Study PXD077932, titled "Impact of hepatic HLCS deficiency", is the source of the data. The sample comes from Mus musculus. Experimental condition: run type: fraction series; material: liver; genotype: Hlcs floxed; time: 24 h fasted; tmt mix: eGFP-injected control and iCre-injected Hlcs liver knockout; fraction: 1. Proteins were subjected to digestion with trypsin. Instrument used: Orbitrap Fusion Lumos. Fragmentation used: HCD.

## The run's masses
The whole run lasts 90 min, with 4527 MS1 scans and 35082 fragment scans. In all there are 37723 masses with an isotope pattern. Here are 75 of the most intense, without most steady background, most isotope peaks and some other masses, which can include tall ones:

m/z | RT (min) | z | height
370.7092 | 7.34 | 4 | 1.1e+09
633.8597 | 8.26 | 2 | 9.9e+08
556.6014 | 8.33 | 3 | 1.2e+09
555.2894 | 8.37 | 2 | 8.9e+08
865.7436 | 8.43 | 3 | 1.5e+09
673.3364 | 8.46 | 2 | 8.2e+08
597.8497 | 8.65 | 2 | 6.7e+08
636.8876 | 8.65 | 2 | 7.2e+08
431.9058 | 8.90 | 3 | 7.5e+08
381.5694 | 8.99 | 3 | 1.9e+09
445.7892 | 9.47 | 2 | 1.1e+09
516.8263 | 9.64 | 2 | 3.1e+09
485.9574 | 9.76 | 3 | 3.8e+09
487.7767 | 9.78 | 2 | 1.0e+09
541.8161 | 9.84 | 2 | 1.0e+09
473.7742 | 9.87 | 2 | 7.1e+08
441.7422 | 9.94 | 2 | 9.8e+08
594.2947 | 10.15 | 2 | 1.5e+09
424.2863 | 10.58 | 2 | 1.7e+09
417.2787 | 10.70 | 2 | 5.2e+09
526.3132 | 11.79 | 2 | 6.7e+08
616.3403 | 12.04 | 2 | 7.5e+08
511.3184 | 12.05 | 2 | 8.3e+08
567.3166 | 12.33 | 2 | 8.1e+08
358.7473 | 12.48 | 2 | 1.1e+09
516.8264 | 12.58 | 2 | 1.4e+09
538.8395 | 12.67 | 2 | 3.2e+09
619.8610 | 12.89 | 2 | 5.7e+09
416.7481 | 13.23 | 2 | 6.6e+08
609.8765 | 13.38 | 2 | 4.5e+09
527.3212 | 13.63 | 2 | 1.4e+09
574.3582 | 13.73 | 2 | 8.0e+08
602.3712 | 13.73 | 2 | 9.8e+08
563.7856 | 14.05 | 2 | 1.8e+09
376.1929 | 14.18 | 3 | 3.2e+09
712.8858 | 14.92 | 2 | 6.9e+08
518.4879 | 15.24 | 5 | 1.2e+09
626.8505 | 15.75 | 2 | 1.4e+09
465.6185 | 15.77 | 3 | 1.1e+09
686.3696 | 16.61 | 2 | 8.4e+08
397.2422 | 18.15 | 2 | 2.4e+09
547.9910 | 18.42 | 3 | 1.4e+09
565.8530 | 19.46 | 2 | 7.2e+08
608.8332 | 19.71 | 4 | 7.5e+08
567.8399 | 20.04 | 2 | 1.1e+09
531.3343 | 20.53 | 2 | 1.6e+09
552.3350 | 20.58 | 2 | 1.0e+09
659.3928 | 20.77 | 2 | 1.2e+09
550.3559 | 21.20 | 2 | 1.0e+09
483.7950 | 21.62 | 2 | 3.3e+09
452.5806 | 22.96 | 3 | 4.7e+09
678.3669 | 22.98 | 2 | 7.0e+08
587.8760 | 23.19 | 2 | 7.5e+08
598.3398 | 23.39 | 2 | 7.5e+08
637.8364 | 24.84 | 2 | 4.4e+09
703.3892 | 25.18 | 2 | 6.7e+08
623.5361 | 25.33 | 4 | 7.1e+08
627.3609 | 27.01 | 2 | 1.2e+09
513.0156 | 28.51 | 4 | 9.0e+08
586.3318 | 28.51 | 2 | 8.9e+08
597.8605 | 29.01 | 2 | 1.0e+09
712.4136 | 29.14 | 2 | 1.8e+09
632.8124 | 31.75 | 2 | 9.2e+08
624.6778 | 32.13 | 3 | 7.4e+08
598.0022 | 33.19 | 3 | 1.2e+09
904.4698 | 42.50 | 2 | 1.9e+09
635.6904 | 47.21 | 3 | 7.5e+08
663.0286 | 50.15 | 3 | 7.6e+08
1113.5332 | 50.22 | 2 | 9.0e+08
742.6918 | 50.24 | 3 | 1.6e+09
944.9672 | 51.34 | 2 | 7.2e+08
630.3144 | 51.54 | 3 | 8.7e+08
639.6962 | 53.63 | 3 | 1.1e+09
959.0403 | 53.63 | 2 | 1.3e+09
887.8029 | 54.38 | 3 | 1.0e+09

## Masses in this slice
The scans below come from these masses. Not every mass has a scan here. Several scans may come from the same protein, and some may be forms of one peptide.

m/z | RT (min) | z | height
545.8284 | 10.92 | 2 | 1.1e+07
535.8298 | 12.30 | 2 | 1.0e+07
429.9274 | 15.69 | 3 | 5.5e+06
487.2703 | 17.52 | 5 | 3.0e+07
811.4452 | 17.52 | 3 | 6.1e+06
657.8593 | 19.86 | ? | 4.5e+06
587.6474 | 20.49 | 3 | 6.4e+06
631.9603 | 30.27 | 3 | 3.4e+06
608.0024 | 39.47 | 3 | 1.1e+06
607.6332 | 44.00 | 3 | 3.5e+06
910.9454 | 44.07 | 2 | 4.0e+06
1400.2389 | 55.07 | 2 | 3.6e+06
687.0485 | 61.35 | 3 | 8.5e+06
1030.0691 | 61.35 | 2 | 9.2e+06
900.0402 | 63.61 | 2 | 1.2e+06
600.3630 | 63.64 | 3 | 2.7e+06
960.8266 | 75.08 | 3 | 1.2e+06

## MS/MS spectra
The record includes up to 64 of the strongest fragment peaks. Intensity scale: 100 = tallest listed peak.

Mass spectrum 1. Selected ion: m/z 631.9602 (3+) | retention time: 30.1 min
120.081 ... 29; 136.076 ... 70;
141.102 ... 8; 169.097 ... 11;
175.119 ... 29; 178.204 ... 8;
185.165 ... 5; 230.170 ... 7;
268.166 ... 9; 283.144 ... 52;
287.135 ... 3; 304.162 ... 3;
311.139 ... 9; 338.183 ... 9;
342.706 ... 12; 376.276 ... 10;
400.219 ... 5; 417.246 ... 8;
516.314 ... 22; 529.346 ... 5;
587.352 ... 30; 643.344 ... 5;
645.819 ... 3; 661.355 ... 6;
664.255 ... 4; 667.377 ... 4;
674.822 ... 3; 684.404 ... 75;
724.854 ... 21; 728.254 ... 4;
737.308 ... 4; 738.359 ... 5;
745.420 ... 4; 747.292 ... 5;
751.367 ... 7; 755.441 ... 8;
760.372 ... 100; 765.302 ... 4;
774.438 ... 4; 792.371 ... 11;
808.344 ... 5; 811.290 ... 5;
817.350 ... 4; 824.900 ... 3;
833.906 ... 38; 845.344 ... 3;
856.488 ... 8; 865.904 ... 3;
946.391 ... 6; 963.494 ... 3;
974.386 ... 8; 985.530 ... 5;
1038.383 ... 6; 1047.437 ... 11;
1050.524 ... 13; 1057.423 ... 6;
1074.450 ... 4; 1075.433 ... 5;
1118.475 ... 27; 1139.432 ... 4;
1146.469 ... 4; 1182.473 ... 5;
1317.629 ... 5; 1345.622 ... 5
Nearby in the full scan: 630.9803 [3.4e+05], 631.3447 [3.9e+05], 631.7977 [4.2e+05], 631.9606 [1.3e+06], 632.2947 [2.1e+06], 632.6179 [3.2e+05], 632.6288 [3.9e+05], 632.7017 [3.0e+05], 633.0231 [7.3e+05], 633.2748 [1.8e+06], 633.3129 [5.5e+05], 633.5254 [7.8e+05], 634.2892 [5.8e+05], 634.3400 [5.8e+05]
Peptide call: not identified

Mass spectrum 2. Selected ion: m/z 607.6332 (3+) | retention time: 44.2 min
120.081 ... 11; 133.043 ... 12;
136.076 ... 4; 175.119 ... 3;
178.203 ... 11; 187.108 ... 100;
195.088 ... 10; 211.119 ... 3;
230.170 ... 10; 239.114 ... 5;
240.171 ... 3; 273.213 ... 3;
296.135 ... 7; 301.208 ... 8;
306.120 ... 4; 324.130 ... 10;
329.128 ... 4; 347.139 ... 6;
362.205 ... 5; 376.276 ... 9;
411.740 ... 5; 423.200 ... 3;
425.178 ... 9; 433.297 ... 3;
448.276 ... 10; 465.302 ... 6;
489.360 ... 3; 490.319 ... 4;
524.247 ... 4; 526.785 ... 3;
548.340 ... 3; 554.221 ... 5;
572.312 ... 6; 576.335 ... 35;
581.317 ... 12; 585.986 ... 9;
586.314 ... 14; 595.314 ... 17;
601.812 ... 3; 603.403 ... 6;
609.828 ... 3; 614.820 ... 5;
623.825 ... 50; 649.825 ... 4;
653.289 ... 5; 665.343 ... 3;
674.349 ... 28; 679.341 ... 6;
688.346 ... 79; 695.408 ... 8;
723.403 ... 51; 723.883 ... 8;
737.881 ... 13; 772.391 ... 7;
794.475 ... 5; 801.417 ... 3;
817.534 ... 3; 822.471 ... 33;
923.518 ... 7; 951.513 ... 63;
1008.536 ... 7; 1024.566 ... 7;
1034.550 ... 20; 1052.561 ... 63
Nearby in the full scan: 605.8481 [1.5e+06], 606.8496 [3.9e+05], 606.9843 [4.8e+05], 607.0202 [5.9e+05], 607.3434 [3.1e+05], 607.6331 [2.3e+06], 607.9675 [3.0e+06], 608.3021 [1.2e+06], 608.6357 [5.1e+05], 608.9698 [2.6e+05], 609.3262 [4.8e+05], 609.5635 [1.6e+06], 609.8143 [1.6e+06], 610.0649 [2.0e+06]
Peptide call: [+229.1629]-AFQFVETHGEVC[+57.0215]PA
Chance of being right: 99%
Also possible: none close
Source protein: Thioredoxin-dependent peroxide reductase, mitochondrial (Prdx3, P20108)
Peak identities:
* 187.108 = y2
* 347.139 = y3
* 301.208 = b1
* 448.276 = b2
* 576.335 = b3
* 723.403 = b4
* 822.471 = b5
* 951.513 = b6
* 1052.561 = b7
* 595.314 = b8^2
* 623.825 = b9^2
* 688.346 = b10^2
* 737.881 = b11^2
* 329.128 = y3-H2O
* 1034.550 = b7-H2O
* 586.314 = b8-H2O^2
* 614.820 = b9-H2O^2
* 679.341 = b10-H2O^2
* 273.213 = a1
* 548.340 = a3
* 695.408 = a4
* 794.475 = a5
* 923.518 = a6
* 1024.566 = a7
* 195.088 = internal HG
* 211.119 = internal TH-CO
* 239.114 = internal TH
* 296.135 = internal THG
* 306.120 = internal HGE-H2O
* 324.130 = internal HGE
* 423.200 = internal FQF
* 425.178 = internal ETHG
* 120.081 = F immonium
* 133.043 = C(cam) immonium
* 230.170 = cleaved tag

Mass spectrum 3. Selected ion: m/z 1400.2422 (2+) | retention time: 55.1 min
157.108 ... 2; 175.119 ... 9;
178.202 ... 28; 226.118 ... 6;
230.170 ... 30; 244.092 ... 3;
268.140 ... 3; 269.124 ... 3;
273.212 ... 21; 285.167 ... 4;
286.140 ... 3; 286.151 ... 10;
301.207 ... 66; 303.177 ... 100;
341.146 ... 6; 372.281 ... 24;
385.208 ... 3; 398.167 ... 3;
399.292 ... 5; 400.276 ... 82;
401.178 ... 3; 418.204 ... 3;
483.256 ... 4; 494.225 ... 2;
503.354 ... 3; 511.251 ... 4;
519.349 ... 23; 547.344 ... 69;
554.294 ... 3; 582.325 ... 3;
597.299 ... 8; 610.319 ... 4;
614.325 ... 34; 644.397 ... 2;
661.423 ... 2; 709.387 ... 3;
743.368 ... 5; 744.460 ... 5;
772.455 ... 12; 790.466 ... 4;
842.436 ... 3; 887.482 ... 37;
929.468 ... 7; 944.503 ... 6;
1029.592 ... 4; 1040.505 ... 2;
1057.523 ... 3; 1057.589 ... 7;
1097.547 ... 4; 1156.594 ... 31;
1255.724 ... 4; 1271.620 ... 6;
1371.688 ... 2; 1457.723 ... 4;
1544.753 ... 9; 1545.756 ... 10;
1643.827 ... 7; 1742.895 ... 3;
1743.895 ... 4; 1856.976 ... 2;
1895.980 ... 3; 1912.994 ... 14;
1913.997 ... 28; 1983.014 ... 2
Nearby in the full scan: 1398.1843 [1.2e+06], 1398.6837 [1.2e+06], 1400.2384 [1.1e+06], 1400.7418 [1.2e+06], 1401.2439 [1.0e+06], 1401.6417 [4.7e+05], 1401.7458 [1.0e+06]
Peptide call: [+229.1629]-AVFPQN[+0.9840]GLVVSSVDVQSVEPVDQR
Chance of being right: 99%
Also possible: none close
Source protein: Major vault protein (Mvp, Q9EQK5)
Peak identities:
* 175.119 = y1
* 303.177 = y2
* 418.204 = y3
* 614.325 = y5
* 743.368 = y6
* 842.436 = y7
* 929.468 = y8
* 1057.523 = y9
* 1156.594 = y10
* 1271.620 = y11
* 1457.723 = y13
* 1544.753 = y14
* 1643.827 = y15
* 1742.895 = y16
* 1912.994 = y18
* 301.207 = b1
* 400.276 = b2
* 547.344 = b3
* 644.397 = b4
* 772.455 = b5
* 887.482 = b6
* 944.503 = b7
* 1057.589 = b8
* 1255.724 = b10
* 157.108 = y1-H2O
* 285.167 = y2-H2O
* 286.151 = y2-NH3
* 401.178 = y3-NH3
* 597.299 = y5-NH3
* 1040.505 = y9-NH3
* 1895.980 = y18-NH3
* 273.212 = a1
* 372.281 = a2
* 519.349 = a3
* 744.460 = a5
* 1029.592 = a8
* 226.118 = internal PQ
* 244.092 = internal QN[+0.9840]
* 286.140 = internal N[+0.9840]GL
* 341.146 = internal PQN[+0.9840]
* 385.208 = internal N[+0.9840]GLV
* 398.167 = internal PQN[+0.9840]G
* 511.251 = internal PQN[+0.9840]GL
* 610.319 = internal PQN[+0.9840]GLV
* 230.170 = cleaved tag
* 1545.756 = y14 iso1
* 1743.895 = y16 iso1
* 1913.997 = y18 iso1

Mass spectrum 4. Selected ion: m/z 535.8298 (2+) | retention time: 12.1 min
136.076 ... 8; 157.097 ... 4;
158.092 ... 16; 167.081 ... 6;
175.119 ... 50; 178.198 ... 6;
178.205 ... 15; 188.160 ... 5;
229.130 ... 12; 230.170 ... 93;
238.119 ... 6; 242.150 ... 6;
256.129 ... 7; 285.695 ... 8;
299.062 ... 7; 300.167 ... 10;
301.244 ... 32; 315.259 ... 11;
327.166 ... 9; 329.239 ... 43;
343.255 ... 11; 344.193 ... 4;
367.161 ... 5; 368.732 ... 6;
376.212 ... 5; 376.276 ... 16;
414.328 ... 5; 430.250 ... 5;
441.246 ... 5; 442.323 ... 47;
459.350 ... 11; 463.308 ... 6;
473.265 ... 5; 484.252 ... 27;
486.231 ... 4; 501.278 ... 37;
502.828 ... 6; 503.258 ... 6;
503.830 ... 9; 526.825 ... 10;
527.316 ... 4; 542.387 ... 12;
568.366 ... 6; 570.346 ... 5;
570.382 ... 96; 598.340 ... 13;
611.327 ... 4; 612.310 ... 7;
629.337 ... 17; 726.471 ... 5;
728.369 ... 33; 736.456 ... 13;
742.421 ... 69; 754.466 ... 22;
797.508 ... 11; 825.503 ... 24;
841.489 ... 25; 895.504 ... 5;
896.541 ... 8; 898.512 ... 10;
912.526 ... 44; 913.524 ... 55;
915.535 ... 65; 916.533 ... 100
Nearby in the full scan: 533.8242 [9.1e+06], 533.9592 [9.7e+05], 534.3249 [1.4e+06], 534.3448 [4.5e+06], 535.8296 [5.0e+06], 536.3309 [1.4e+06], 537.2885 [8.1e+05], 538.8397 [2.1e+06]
Peptide call: [+229.1629]-VLQPSAAR
Chance of being right: 99%
Also possible: none close
Source protein: Major vault protein (Mvp, Q9EQK5)
Peak identities:
* 175.119 = y1
* 501.278 = y5
* 629.337 = y6
* 742.421 = y7
* 329.239 = b1
* 442.323 = b2
* 570.382 = b3
* 754.466 = b5
* 825.503 = b6
* 896.541 = b7
* 158.092 = y1-NH3
* 229.130 = y2-NH3
* 300.167 = y3-NH3
* 484.252 = y5-NH3
* 611.327 = y6-H2O
* 612.310 = y6-NH3
* 736.456 = b5-H2O
* 301.244 = a1
* 414.328 = a2
* 542.387 = a3
* 726.471 = a5
* 797.508 = a6
* 526.825 = precursor-H2O^2
* 527.316 = precursor-NH3^2
* 238.119 = internal PSA-H2O
* 242.150 = internal LQ
* 256.129 = internal PSA
* 327.166 = internal PSAA
* 230.170 = cleaved tag

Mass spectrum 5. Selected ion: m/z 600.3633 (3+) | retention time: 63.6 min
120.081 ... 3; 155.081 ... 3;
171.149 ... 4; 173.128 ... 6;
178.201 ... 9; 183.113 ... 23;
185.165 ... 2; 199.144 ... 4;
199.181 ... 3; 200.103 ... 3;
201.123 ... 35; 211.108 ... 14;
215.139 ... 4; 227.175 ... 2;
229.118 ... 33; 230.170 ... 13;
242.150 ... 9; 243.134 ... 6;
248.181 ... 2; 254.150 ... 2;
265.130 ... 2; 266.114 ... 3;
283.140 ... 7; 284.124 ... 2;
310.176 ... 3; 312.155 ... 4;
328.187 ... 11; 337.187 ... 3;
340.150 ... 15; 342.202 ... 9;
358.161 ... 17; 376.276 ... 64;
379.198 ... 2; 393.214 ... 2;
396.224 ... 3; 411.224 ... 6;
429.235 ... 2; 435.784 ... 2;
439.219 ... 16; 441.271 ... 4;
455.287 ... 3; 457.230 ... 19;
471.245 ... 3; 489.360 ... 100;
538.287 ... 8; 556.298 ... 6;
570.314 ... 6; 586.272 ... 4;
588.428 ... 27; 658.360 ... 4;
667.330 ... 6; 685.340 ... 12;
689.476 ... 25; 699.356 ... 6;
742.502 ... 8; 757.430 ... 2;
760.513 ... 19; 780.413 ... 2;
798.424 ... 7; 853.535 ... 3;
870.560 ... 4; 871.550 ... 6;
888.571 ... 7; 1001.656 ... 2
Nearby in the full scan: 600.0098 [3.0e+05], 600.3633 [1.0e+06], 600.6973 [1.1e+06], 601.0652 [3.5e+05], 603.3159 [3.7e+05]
Peptide call: EVEVVEIIQATVIK[+229.1629]
Chance of being right: 99%
Also possible: none close
Source protein: Major vault protein (Mvp, Q9EQK5)
Peak identities:
* 376.276 = y1
* 489.360 = y2
* 588.428 = y3
* 689.476 = y4
* 760.513 = y5
* 888.571 = y6
* 1001.656 = y7
* 229.118 = b2
* 358.161 = b3
* 457.230 = b4
* 556.298 = b5
* 685.340 = b6
* 798.424 = b7
* 742.502 = y5-H2O
* 870.560 = y6-H2O
* 871.550 = y6-NH3
* 435.784 = y6-H2O^2
* 211.108 = b2-H2O
* 340.150 = b3-H2O
* 439.219 = b4-H2O
* 538.287 = b5-H2O
* 667.330 = b6-H2O
* 780.413 = b7-H2O
* 201.123 = a2
* 429.235 = a4
* 171.149 = internal VV-CO
* 199.144 = internal VV
* 199.181 = internal II-CO
* 200.103 = internal QA
* 215.139 = internal EI-CO
* 227.175 = internal II
* 242.150 = internal IQ
* 243.134 = internal EI
* 310.176 = internal VEV-H2O
* 328.187 = internal VEV
* 342.202 = internal VEI
* 441.271 = internal VVEI
* 455.287 = internal VEII
* 230.170 = cleaved tag

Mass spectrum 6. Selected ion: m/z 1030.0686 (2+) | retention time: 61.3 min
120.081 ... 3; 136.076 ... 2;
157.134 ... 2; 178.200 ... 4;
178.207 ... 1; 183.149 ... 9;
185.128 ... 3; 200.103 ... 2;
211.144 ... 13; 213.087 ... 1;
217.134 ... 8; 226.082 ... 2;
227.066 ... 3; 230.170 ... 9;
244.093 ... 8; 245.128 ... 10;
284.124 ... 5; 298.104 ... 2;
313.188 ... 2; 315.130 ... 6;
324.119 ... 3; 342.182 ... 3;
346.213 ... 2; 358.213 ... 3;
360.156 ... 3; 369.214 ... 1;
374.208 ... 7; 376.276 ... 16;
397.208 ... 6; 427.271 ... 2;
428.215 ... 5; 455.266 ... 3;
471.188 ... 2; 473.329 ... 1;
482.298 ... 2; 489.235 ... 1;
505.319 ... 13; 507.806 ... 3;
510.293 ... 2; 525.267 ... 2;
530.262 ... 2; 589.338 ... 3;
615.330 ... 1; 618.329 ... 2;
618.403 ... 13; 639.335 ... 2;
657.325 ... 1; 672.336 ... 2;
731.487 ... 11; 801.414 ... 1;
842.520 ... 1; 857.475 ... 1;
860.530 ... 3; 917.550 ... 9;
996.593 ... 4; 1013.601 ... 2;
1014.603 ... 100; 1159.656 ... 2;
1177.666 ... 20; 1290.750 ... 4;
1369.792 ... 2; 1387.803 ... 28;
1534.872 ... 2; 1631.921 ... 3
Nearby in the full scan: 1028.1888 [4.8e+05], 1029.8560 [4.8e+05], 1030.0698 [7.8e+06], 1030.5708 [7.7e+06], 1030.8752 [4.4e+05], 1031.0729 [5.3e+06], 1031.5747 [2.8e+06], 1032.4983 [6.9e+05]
Peptide call: LAQDPFPLYPGELLEK[+229.1629]
Chance of being right: 99%
Also possible: none close
Source protein: Major vault protein (Mvp, Q9EQK5)
Peak identities:
* 376.276 = y1
* 505.319 = y2
* 618.403 = y3
* 731.487 = y4
* 860.530 = y5
* 917.550 = y6
* 1014.603 = y7
* 1177.666 = y8
* 589.338 = y8^2
* 1290.750 = y9
* 1387.803 = y10
* 1534.872 = y11
* 1631.921 = y12
* 185.128 = b2
* 313.188 = b3
* 428.215 = b4
* 525.267 = b5
* 672.336 = b6
* 842.520 = y5-H2O
* 996.593 = y7-H2O
* 1159.656 = y8-H2O
* 1369.792 = y10-H2O
* 157.134 = a2
* 183.149 = internal PL-CO
* 200.103 = internal AQ
* 211.144 = internal PL
* 213.087 = internal DP
* 217.134 = internal PF-CO
* 244.093 = internal QD
* 245.128 = internal PF
* 284.124 = internal PGE
* 315.130 = internal AQD
* 342.182 = internal PFP
* 358.213 = internal FPL
* 360.156 = internal DPF
* 374.208 = internal PLY
* 397.208 = internal PGEL
* 455.266 = internal PFPL
* 510.293 = internal PGELL
* 618.329 = internal PFPLY
* 639.335 = internal PGELLE
* 657.325 = internal PLYPGE
* 120.081 = F immonium
* 136.076 = Y immonium
* 230.170 = cleaved tag

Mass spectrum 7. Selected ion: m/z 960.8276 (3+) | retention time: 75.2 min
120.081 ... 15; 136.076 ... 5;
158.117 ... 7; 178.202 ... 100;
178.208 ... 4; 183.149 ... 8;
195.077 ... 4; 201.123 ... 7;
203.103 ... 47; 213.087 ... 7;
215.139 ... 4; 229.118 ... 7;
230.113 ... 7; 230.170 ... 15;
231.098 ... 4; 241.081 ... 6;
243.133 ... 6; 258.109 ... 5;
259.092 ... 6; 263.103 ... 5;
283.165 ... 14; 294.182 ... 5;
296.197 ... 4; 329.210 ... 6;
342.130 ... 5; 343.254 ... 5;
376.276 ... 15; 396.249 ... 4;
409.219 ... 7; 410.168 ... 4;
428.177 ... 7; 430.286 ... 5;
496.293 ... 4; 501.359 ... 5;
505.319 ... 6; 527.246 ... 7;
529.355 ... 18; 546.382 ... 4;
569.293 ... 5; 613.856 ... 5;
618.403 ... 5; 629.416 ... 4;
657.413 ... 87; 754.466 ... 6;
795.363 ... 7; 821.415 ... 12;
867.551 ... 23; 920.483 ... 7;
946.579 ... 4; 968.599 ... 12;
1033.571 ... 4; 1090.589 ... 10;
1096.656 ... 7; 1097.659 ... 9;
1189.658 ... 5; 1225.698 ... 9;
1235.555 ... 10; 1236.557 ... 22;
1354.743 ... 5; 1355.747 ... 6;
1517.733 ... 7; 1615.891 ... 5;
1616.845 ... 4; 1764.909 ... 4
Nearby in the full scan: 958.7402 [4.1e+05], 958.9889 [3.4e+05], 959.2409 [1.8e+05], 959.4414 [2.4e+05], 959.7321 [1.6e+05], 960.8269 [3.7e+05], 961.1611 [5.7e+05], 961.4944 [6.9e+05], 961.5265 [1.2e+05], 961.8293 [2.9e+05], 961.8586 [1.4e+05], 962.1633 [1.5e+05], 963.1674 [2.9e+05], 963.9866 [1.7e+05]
Peptide call: [+229.1629]-LSVQPLTQEEFDFILSLEETEPS
Chance of being right: 99%
Also possible: none close
Source protein: Thymocyte nuclear protein 1 (Thyn1, Q91YJ3)
Peak identities:
* 203.103 = y2
* 343.254 = b1
* 430.286 = b2
* 529.355 = b3
* 657.413 = b4
* 754.466 = b5
* 867.551 = b6
* 968.599 = b7
* 1096.656 = b8
* 1225.698 = b9
* 1354.743 = b10
* 1616.845 = b12
* 501.359 = a3
* 629.416 = a4
* 410.168 = internal FDF
* 569.293 = internal PLTQE
* 120.081 = F immonium
* 230.170 = cleaved tag
* 1097.659 = b8 iso1
* 1355.747 = b10 iso1

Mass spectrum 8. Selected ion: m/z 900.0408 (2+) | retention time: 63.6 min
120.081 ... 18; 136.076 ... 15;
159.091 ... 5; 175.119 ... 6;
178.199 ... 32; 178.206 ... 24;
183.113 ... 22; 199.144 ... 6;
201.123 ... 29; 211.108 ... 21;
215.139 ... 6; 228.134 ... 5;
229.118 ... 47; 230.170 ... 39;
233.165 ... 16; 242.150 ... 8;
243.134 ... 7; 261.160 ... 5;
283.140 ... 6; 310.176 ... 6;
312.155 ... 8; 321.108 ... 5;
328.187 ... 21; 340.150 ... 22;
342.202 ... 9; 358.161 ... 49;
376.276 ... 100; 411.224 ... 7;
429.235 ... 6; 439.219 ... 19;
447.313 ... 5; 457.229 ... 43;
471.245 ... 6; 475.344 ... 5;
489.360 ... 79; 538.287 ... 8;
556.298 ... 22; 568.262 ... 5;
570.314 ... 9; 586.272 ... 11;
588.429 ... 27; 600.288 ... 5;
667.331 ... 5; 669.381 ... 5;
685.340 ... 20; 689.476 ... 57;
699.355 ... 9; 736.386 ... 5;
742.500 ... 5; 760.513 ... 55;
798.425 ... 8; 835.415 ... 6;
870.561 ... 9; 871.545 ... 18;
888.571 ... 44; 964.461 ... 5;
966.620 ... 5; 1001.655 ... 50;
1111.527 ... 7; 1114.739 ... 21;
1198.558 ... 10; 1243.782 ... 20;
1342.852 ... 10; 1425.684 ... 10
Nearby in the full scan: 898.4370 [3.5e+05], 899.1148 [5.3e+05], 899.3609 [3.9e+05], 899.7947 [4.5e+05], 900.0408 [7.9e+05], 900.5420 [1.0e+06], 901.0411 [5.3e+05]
Same neutral mass as scan 5, at another charge and at about the same time. Shared peaks include scan 5's b7, y1, y2, y3, y4, y5, y6 and y7.
Peptide call: EVEVVEIIQATVIK[+229.1629]
Chance of being right: 99%
Also possible: none close
Source protein: Major vault protein (Mvp, Q9EQK5)
Peak identities:
* 376.276 = y1
* 489.360 = y2
* 588.429 = y3
* 689.476 = y4
* 760.513 = y5
* 888.571 = y6
* 1001.655 = y7
* 1114.739 = y8
* 1243.782 = y9
* 1342.852 = y10
* 229.118 = b2
* 358.161 = b3
* 457.229 = b4
* 556.298 = b5
* 685.340 = b6
* 798.425 = b7
* 742.500 = y5-H2O
* 870.561 = y6-H2O
* 871.545 = y6-NH3
* 211.108 = b2-H2O
* 340.150 = b3-H2O
* 439.219 = b4-H2O
* 538.287 = b5-H2O
* 667.331 = b6-H2O
* 201.123 = a2
* 429.235 = a4
* 199.144 = internal VV
* 215.139 = internal EI-CO
* 242.150 = internal IQ
* 243.134 = internal EI
* 310.176 = internal VEV-H2O
* 328.187 = internal VEV
* 342.202 = internal VEI
* 230.170 = cleaved tag

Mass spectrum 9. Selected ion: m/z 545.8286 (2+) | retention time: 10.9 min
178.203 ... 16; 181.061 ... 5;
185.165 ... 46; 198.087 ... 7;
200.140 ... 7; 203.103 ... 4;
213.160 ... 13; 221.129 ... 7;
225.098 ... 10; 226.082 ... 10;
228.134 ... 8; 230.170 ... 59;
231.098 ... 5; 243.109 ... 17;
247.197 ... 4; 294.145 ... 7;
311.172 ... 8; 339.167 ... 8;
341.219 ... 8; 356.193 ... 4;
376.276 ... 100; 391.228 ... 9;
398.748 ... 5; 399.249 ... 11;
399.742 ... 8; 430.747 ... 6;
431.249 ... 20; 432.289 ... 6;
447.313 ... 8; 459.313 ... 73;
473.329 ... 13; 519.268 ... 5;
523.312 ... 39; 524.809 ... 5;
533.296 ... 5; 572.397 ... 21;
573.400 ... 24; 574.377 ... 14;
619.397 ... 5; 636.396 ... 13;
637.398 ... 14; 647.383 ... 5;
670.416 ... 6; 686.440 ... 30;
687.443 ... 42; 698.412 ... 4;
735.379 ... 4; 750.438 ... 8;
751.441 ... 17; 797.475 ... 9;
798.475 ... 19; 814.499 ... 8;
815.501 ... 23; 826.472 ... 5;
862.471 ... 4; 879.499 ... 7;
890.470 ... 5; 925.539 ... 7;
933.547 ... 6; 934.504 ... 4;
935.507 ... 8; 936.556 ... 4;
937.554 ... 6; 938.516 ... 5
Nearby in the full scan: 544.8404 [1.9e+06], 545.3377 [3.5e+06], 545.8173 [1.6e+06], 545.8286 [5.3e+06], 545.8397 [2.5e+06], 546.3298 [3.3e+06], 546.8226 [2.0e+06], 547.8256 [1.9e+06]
Peptide call: LVQNIM[+15.9949]K[+229.1629]
Chance of being right: 99%
Also possible: none close
Source protein: Cysteine desulfurase (Nfs1, Q9Z1J3)
Peak identities:
* 376.276 = y1
* 523.312 = y2
* 636.396 = y3
* 750.438 = y4
* 213.160 = b2
* 341.219 = b3
* 459.313 = y2-CH4SO
* 572.397 = y3-CH4SO
* 686.440 = y4-CH4SO
* 814.499 = y5-CH4SO
* 185.165 = a2
* 356.193 = internal QNI
* 230.170 = cleaved tag

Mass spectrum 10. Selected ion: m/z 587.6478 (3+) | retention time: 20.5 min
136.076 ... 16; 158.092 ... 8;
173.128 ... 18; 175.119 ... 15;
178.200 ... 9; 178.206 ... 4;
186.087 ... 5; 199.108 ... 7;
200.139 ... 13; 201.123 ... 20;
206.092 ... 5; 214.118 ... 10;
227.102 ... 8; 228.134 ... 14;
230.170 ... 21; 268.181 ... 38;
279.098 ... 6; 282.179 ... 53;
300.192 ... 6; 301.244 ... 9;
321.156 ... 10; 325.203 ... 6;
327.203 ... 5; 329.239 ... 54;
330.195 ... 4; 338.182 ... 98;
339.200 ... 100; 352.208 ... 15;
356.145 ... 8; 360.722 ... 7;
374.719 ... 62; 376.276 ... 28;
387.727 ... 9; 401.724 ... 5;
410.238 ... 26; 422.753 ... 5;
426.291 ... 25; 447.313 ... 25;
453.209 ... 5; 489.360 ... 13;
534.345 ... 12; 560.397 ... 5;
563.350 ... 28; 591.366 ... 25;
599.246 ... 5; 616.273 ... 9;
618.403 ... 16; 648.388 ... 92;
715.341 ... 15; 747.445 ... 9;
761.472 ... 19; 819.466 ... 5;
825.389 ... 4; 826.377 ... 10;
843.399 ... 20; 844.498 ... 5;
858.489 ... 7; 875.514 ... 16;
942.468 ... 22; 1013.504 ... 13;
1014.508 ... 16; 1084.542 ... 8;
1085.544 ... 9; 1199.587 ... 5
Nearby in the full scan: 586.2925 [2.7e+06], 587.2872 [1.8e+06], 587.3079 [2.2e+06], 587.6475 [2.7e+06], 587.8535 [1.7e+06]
Peptide call: [+229.1629]-VPHNAAVQVYDYR
Chance of being right: 99%
Also possible: none close
Source protein: Major vault protein (Mvp, Q9EQK5)
Peak identities:
* 175.119 = y1
* 338.182 = y2
* 453.209 = y3
* 616.273 = y4
* 715.341 = y5
* 843.399 = y6
* 942.468 = y7
* 1013.504 = y8
* 1084.542 = y9
* 329.239 = b1
* 426.291 = b2
* 563.350 = b3
* 282.179 = b3^2
* 339.200 = b4^2
* 374.719 = b5^2
* 819.466 = b6
* 410.238 = b6^2
* 158.092 = y1-NH3
* 321.156 = y2-NH3
* 599.246 = y4-NH3
* 825.389 = y6-H2O
* 826.377 = y6-NH3
* 330.195 = b4-H2O^2
* 401.724 = b6-NH3^2
* 301.244 = a1
* 186.087 = internal NA
* 200.139 = internal VQ-CO
* 228.134 = internal VQ
* 279.098 = internal YD
* 327.203 = internal VQV
* 136.076 = Y immonium
* 230.170 = cleaved tag
* 1014.508 = y8 iso1
* 1085.544 = y9 iso1

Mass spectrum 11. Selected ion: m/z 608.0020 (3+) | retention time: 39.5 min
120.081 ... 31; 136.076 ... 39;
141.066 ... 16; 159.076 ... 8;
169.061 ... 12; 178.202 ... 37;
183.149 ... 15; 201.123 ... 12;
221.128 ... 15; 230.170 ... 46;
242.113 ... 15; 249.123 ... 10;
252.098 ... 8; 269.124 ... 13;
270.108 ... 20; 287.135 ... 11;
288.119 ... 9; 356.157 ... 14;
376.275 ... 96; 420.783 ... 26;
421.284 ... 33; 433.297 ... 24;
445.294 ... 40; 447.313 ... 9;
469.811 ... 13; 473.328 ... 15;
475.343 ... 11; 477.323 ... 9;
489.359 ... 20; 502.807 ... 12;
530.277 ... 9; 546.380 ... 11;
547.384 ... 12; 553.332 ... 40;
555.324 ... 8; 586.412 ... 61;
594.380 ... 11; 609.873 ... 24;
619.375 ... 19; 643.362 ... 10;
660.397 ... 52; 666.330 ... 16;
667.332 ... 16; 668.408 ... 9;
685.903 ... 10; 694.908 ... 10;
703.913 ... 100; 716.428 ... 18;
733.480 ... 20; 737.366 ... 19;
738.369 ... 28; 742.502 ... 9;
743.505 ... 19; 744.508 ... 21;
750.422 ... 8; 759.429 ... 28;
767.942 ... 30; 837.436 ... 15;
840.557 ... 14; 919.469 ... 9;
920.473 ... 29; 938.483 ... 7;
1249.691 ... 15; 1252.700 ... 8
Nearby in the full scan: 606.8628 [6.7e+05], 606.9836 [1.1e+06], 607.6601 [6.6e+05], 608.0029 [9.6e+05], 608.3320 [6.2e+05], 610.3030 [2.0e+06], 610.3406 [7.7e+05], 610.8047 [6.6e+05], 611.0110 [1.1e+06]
Peptide call: [+42.0106]-SGTQSTITDRFPLK[+229.1629]
Chance of being right: 99%
Also possible: none close
Source protein: Rho guanine nucleotide exchange factor 12 (Arhgef12, Q8R4H2)
Peak identities:
* 376.275 = y1
* 489.359 = y2
* 586.412 = y3
* 733.480 = y4
* 445.294 = y5^2
* 502.807 = y6^2
* 553.332 = y7^2
* 609.873 = y8^2
* 660.397 = y9^2
* 703.913 = y10^2
* 767.942 = y11^2
* 288.119 = b3
* 694.908 = y10-H2O^2
* 759.429 = y11-NH3^2
* 169.061 = b2-H2O
* 270.108 = b3-H2O
* 159.076 = a2
* 269.124 = internal GTQ-H2O
* 287.135 = internal GTQ
* 120.081 = F immonium
* 230.170 = cleaved tag

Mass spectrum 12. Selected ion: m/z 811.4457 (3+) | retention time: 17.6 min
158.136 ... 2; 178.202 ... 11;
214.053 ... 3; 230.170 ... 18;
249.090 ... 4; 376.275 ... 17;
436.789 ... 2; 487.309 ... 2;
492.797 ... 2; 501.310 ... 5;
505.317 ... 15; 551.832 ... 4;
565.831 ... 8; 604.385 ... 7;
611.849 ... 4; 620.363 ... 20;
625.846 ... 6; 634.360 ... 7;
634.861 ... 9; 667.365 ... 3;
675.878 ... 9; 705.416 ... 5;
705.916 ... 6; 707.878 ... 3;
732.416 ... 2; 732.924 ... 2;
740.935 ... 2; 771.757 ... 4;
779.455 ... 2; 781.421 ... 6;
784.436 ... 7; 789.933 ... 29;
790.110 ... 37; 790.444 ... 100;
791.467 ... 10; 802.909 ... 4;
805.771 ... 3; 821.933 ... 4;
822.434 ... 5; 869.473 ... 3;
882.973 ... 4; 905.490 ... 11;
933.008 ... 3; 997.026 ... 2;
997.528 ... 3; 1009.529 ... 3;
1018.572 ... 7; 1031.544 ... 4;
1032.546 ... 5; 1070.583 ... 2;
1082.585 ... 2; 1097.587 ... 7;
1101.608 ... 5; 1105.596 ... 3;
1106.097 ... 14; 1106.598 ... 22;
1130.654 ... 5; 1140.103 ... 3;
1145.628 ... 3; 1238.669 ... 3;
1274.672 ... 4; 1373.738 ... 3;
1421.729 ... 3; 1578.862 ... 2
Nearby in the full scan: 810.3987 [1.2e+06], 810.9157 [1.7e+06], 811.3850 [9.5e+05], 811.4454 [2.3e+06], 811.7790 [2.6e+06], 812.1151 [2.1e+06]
Peptide call: [+229.1629]-RK[+229.1629]EEEHM[+15.9949]IDWVEK[+229.1629]
Chance of being right: 99%
Also possible: none close
Source protein: ATP synthase peripheral stalk subunit b, mitochondrial (Atp5pb, Q9CQQ7)
Peak identities:
* 376.275 = y1
* 505.317 = y2
* 604.385 = y3
* 905.490 = y5
* 1018.572 = y6
* 436.789 = b3^2
* 501.310 = b4^2
* 1130.654 = b5
* 565.831 = b5^2
* 634.360 = b6^2
* 707.878 = b7^2
* 821.933 = b9^2
* 487.309 = y2-H2O
* 1101.608 = y7-CH4SO
* 1238.669 = y8-CH4SO
* 492.797 = b4-NH3^2
* 625.846 = b6-NH3^2
* 1578.862 = b9-CH4SO
* 790.110 = precursor-CH4SO^3
* 805.771 = precursor-NH3^3
* 230.170 = cleaved tag
* 634.861 = b6^2 iso1
* 790.444 = precursor-CH4SO^3 iso1
* 822.434 = b9^2 iso1

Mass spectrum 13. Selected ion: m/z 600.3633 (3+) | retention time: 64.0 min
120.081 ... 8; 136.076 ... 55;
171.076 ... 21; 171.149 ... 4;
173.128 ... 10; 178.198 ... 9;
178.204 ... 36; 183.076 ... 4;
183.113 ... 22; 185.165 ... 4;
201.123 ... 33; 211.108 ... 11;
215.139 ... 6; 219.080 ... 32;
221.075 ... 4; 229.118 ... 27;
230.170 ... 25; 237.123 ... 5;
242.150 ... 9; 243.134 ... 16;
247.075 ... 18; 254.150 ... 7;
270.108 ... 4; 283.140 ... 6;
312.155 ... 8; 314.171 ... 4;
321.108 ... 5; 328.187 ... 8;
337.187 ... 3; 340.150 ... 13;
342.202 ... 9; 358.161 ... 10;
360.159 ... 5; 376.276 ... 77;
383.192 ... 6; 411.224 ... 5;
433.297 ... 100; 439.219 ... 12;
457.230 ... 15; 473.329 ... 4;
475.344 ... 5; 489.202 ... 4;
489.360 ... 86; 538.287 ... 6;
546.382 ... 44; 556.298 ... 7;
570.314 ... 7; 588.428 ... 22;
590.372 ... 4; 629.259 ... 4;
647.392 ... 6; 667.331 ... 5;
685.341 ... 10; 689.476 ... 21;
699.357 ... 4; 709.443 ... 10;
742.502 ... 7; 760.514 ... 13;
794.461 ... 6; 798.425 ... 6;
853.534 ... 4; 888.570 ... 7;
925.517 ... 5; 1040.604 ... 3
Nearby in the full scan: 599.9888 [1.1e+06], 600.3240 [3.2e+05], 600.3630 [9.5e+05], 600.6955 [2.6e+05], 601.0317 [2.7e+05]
The same precursor as scan 5 and at about the same time. Recurring here: that scan's b6, b7, y1, y2, y3, y4, y5 and y6.
Peptide call: EVEVVEIIQATVIK[+229.1629]
Chance of being right: 99%
Also possible: none close
Source protein: Major vault protein (Mvp, Q9EQK5)
Peak identities:
* 376.276 = y1
* 489.360 = y2
* 588.428 = y3
* 689.476 = y4
* 760.514 = y5
* 888.570 = y6
* 229.118 = b2
* 358.161 = b3
* 457.230 = b4
* 556.298 = b5
* 685.341 = b6
* 798.425 = b7
* 742.502 = y5-H2O
* 211.108 = b2-H2O
* 340.150 = b3-H2O
* 439.219 = b4-H2O
* 538.287 = b5-H2O
* 667.331 = b6-H2O
* 201.123 = a2
* 215.139 = internal EI-CO
* 242.150 = internal IQ
* 243.134 = internal EI
* 328.187 = internal VEV
* 342.202 = internal VEI
* 230.170 = cleaved tag

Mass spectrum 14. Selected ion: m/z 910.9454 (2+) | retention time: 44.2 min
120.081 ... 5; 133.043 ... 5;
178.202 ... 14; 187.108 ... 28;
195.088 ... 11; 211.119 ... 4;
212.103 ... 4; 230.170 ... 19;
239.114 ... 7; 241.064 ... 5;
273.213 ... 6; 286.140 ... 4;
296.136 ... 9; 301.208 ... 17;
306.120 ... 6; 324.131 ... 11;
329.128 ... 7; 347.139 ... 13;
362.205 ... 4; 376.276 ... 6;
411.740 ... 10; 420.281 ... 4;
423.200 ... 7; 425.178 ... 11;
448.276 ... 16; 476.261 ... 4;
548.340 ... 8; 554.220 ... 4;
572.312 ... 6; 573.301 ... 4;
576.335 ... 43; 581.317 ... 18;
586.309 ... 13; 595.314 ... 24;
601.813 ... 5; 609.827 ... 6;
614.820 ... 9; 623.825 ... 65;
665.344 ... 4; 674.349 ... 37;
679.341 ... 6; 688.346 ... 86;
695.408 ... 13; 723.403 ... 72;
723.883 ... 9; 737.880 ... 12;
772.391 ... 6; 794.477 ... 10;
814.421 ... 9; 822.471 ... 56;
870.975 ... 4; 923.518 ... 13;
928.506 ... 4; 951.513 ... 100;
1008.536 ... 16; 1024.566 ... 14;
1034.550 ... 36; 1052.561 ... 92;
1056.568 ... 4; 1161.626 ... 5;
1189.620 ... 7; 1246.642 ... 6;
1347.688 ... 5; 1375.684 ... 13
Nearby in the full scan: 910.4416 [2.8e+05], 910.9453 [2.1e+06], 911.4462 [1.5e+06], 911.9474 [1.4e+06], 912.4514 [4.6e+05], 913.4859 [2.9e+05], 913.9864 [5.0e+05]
Same neutral mass as scan 2, in a different charge state and at about the same time. The peaks in common include scan 2's b6, b7, b8^2, b9^2, b10^2, b11^2, y2 and y3.
Peptide call: [+229.1629]-AFQFVETHGEVC[+57.0215]PA
Chance of being right: 99%
Also possible: none close
Source protein: Thioredoxin-dependent peroxide reductase, mitochondrial (Prdx3, P20108)
Peak identities:
* 187.108 = y2
* 347.139 = y3
* 301.208 = b1
* 448.276 = b2
* 576.335 = b3
* 723.403 = b4
* 822.471 = b5
* 951.513 = b6
* 1052.561 = b7
* 1189.620 = b8
* 595.314 = b8^2
* 1246.642 = b9
* 623.825 = b9^2
* 1375.684 = b10
* 688.346 = b10^2
* 737.880 = b11^2
* 329.128 = y3-H2O
* 1034.550 = b7-H2O
* 586.309 = b8-H2O^2
* 614.820 = b9-H2O^2
* 679.341 = b10-H2O^2
* 273.213 = a1
* 420.281 = a2
* 548.340 = a3
* 695.408 = a4
* 794.477 = a5
* 923.518 = a6
* 1024.566 = a7
* 1161.626 = a8
* 1347.688 = a10
* 195.088 = internal HG
* 211.119 = internal TH-CO
* 239.114 = internal TH
* 286.140 = internal GEV
* 296.136 = internal THG
* 306.120 = internal HGE-H2O
* 324.131 = internal HGE
* 423.200 = internal FQF
* 425.178 = internal ETHG
* 120.081 = F immonium
* 133.043 = C(cam) immonium
* 230.170 = cleaved tag

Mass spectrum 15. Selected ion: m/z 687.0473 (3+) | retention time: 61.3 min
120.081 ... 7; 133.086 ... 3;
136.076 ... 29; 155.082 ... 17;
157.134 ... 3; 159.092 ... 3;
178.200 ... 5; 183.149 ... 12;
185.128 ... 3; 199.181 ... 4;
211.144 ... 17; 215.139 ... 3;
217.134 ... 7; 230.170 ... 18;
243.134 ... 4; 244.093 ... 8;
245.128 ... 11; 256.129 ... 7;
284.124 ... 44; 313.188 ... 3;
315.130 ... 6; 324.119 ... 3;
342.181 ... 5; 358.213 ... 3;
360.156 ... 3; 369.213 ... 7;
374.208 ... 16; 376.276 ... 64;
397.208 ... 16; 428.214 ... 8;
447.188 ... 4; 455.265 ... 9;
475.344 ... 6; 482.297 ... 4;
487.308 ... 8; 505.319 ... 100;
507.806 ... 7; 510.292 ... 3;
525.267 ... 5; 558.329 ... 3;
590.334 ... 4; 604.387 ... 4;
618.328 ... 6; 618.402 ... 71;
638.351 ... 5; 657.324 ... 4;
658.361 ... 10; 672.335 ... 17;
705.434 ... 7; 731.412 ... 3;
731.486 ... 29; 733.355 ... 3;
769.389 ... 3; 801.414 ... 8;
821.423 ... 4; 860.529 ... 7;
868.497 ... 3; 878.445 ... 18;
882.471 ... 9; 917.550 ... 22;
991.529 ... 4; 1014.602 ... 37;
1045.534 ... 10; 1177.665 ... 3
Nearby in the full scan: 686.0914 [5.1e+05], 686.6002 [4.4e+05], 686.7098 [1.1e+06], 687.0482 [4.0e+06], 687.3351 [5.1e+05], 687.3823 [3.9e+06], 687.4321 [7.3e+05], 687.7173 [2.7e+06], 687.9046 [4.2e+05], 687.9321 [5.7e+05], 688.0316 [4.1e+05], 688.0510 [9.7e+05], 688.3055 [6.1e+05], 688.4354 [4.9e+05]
The same neutral mass as scan 6, at another charge and at about the same time. Shared peaks include that scan's y1, y2, y3, y4, y5, y6, y7 and y8.
Peptide call: LAQDPFPLYPGELLEK[+229.1629]
Chance of being right: 99%
Also possible: none close
Source protein: Major vault protein (Mvp, Q9EQK5)
Peak identities:
* 376.276 = y1
* 505.319 = y2
* 618.402 = y3
* 731.486 = y4
* 860.529 = y5
* 917.550 = y6
* 1014.602 = y7
* 507.806 = y7^2
* 1177.665 = y8
* 185.128 = b2
* 313.188 = b3
* 428.214 = b4
* 525.267 = b5
* 672.335 = b6
* 769.389 = b7
* 882.471 = b8
* 1045.534 = b9
* 487.308 = y2-H2O
* 157.134 = a2
* 155.082 = internal PG
* 183.149 = internal PL-CO
* 211.144 = internal PL
* 215.139 = internal EL-CO
* 217.134 = internal PF-CO
* 243.134 = internal EL
* 244.093 = internal QD
* 245.128 = internal PF
* 284.124 = internal PGE
* 315.130 = internal AQD
* 342.181 = internal PFP
* 358.213 = internal FPL
* 360.156 = internal DPF
* 374.208 = internal PLY
* 397.208 = internal PGEL
* 447.188 = internal YPGE
* 455.265 = internal PFPL
* 510.292 = internal PGELL
* 618.328 = internal PFPLY
* 657.324 = internal PLYPGE
* 120.081 = F immonium
* 136.076 = Y immonium
* 230.170 = cleaved tag

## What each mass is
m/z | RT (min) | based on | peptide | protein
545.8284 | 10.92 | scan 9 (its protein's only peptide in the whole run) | LVQNIM[+15.9949]K[+229.1629] | Nfs1 (rests on one peptide)
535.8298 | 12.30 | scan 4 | [+229.1629]-VLQPSAAR | Mvp
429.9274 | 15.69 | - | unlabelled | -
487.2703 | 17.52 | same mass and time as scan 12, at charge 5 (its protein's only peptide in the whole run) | [+229.1629]-RK[+229.1629]EEEHM[+15.9949]IDWVEK[+229.1629] | Atp5pb (rests on one peptide)
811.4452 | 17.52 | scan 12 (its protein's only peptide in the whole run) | [+229.1629]-RK[+229.1629]EEEHM[+15.9949]IDWVEK[+229.1629] | Atp5pb (rests on one peptide)
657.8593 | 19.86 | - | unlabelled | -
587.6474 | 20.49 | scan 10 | [+229.1629]-VPHNAAVQVYDYR | Mvp
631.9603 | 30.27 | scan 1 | unlabelled | -
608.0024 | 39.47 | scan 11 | [+42.0106]-SGTQSTITDRFPLK[+229.1629] | Arhgef12
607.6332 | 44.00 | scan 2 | [+229.1629]-AFQFVETHGEVC[+57.0215]PA | Prdx3
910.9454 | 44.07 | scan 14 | [+229.1629]-AFQFVETHGEVC[+57.0215]PA | Prdx3
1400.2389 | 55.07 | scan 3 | [+229.1629]-AVFPQN[+0.9840]GLVVSSVDVQSVEPVDQR | Mvp
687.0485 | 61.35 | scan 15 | LAQDPFPLYPGELLEK[+229.1629] | Mvp
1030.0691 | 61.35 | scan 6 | LAQDPFPLYPGELLEK[+229.1629] | Mvp
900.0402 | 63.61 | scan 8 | EVEVVEIIQATVIK[+229.1629] | Mvp
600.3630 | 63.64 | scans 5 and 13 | EVEVVEIIQATVIK[+229.1629] | Mvp
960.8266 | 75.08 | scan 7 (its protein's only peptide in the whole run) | [+229.1629]-LSVQPLTQEEFDFILSLEETEPS | Thyn1 (rests on one peptide)

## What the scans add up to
- Scans 3, 4, 5, 6, 8, 10, 13 and 15: 5 peptides of Major vault protein (Mvp, Q9EQK5). These scans cover residues 92-107, 156-169, 445-452, 462-474 and 626-649 of its 861 residues.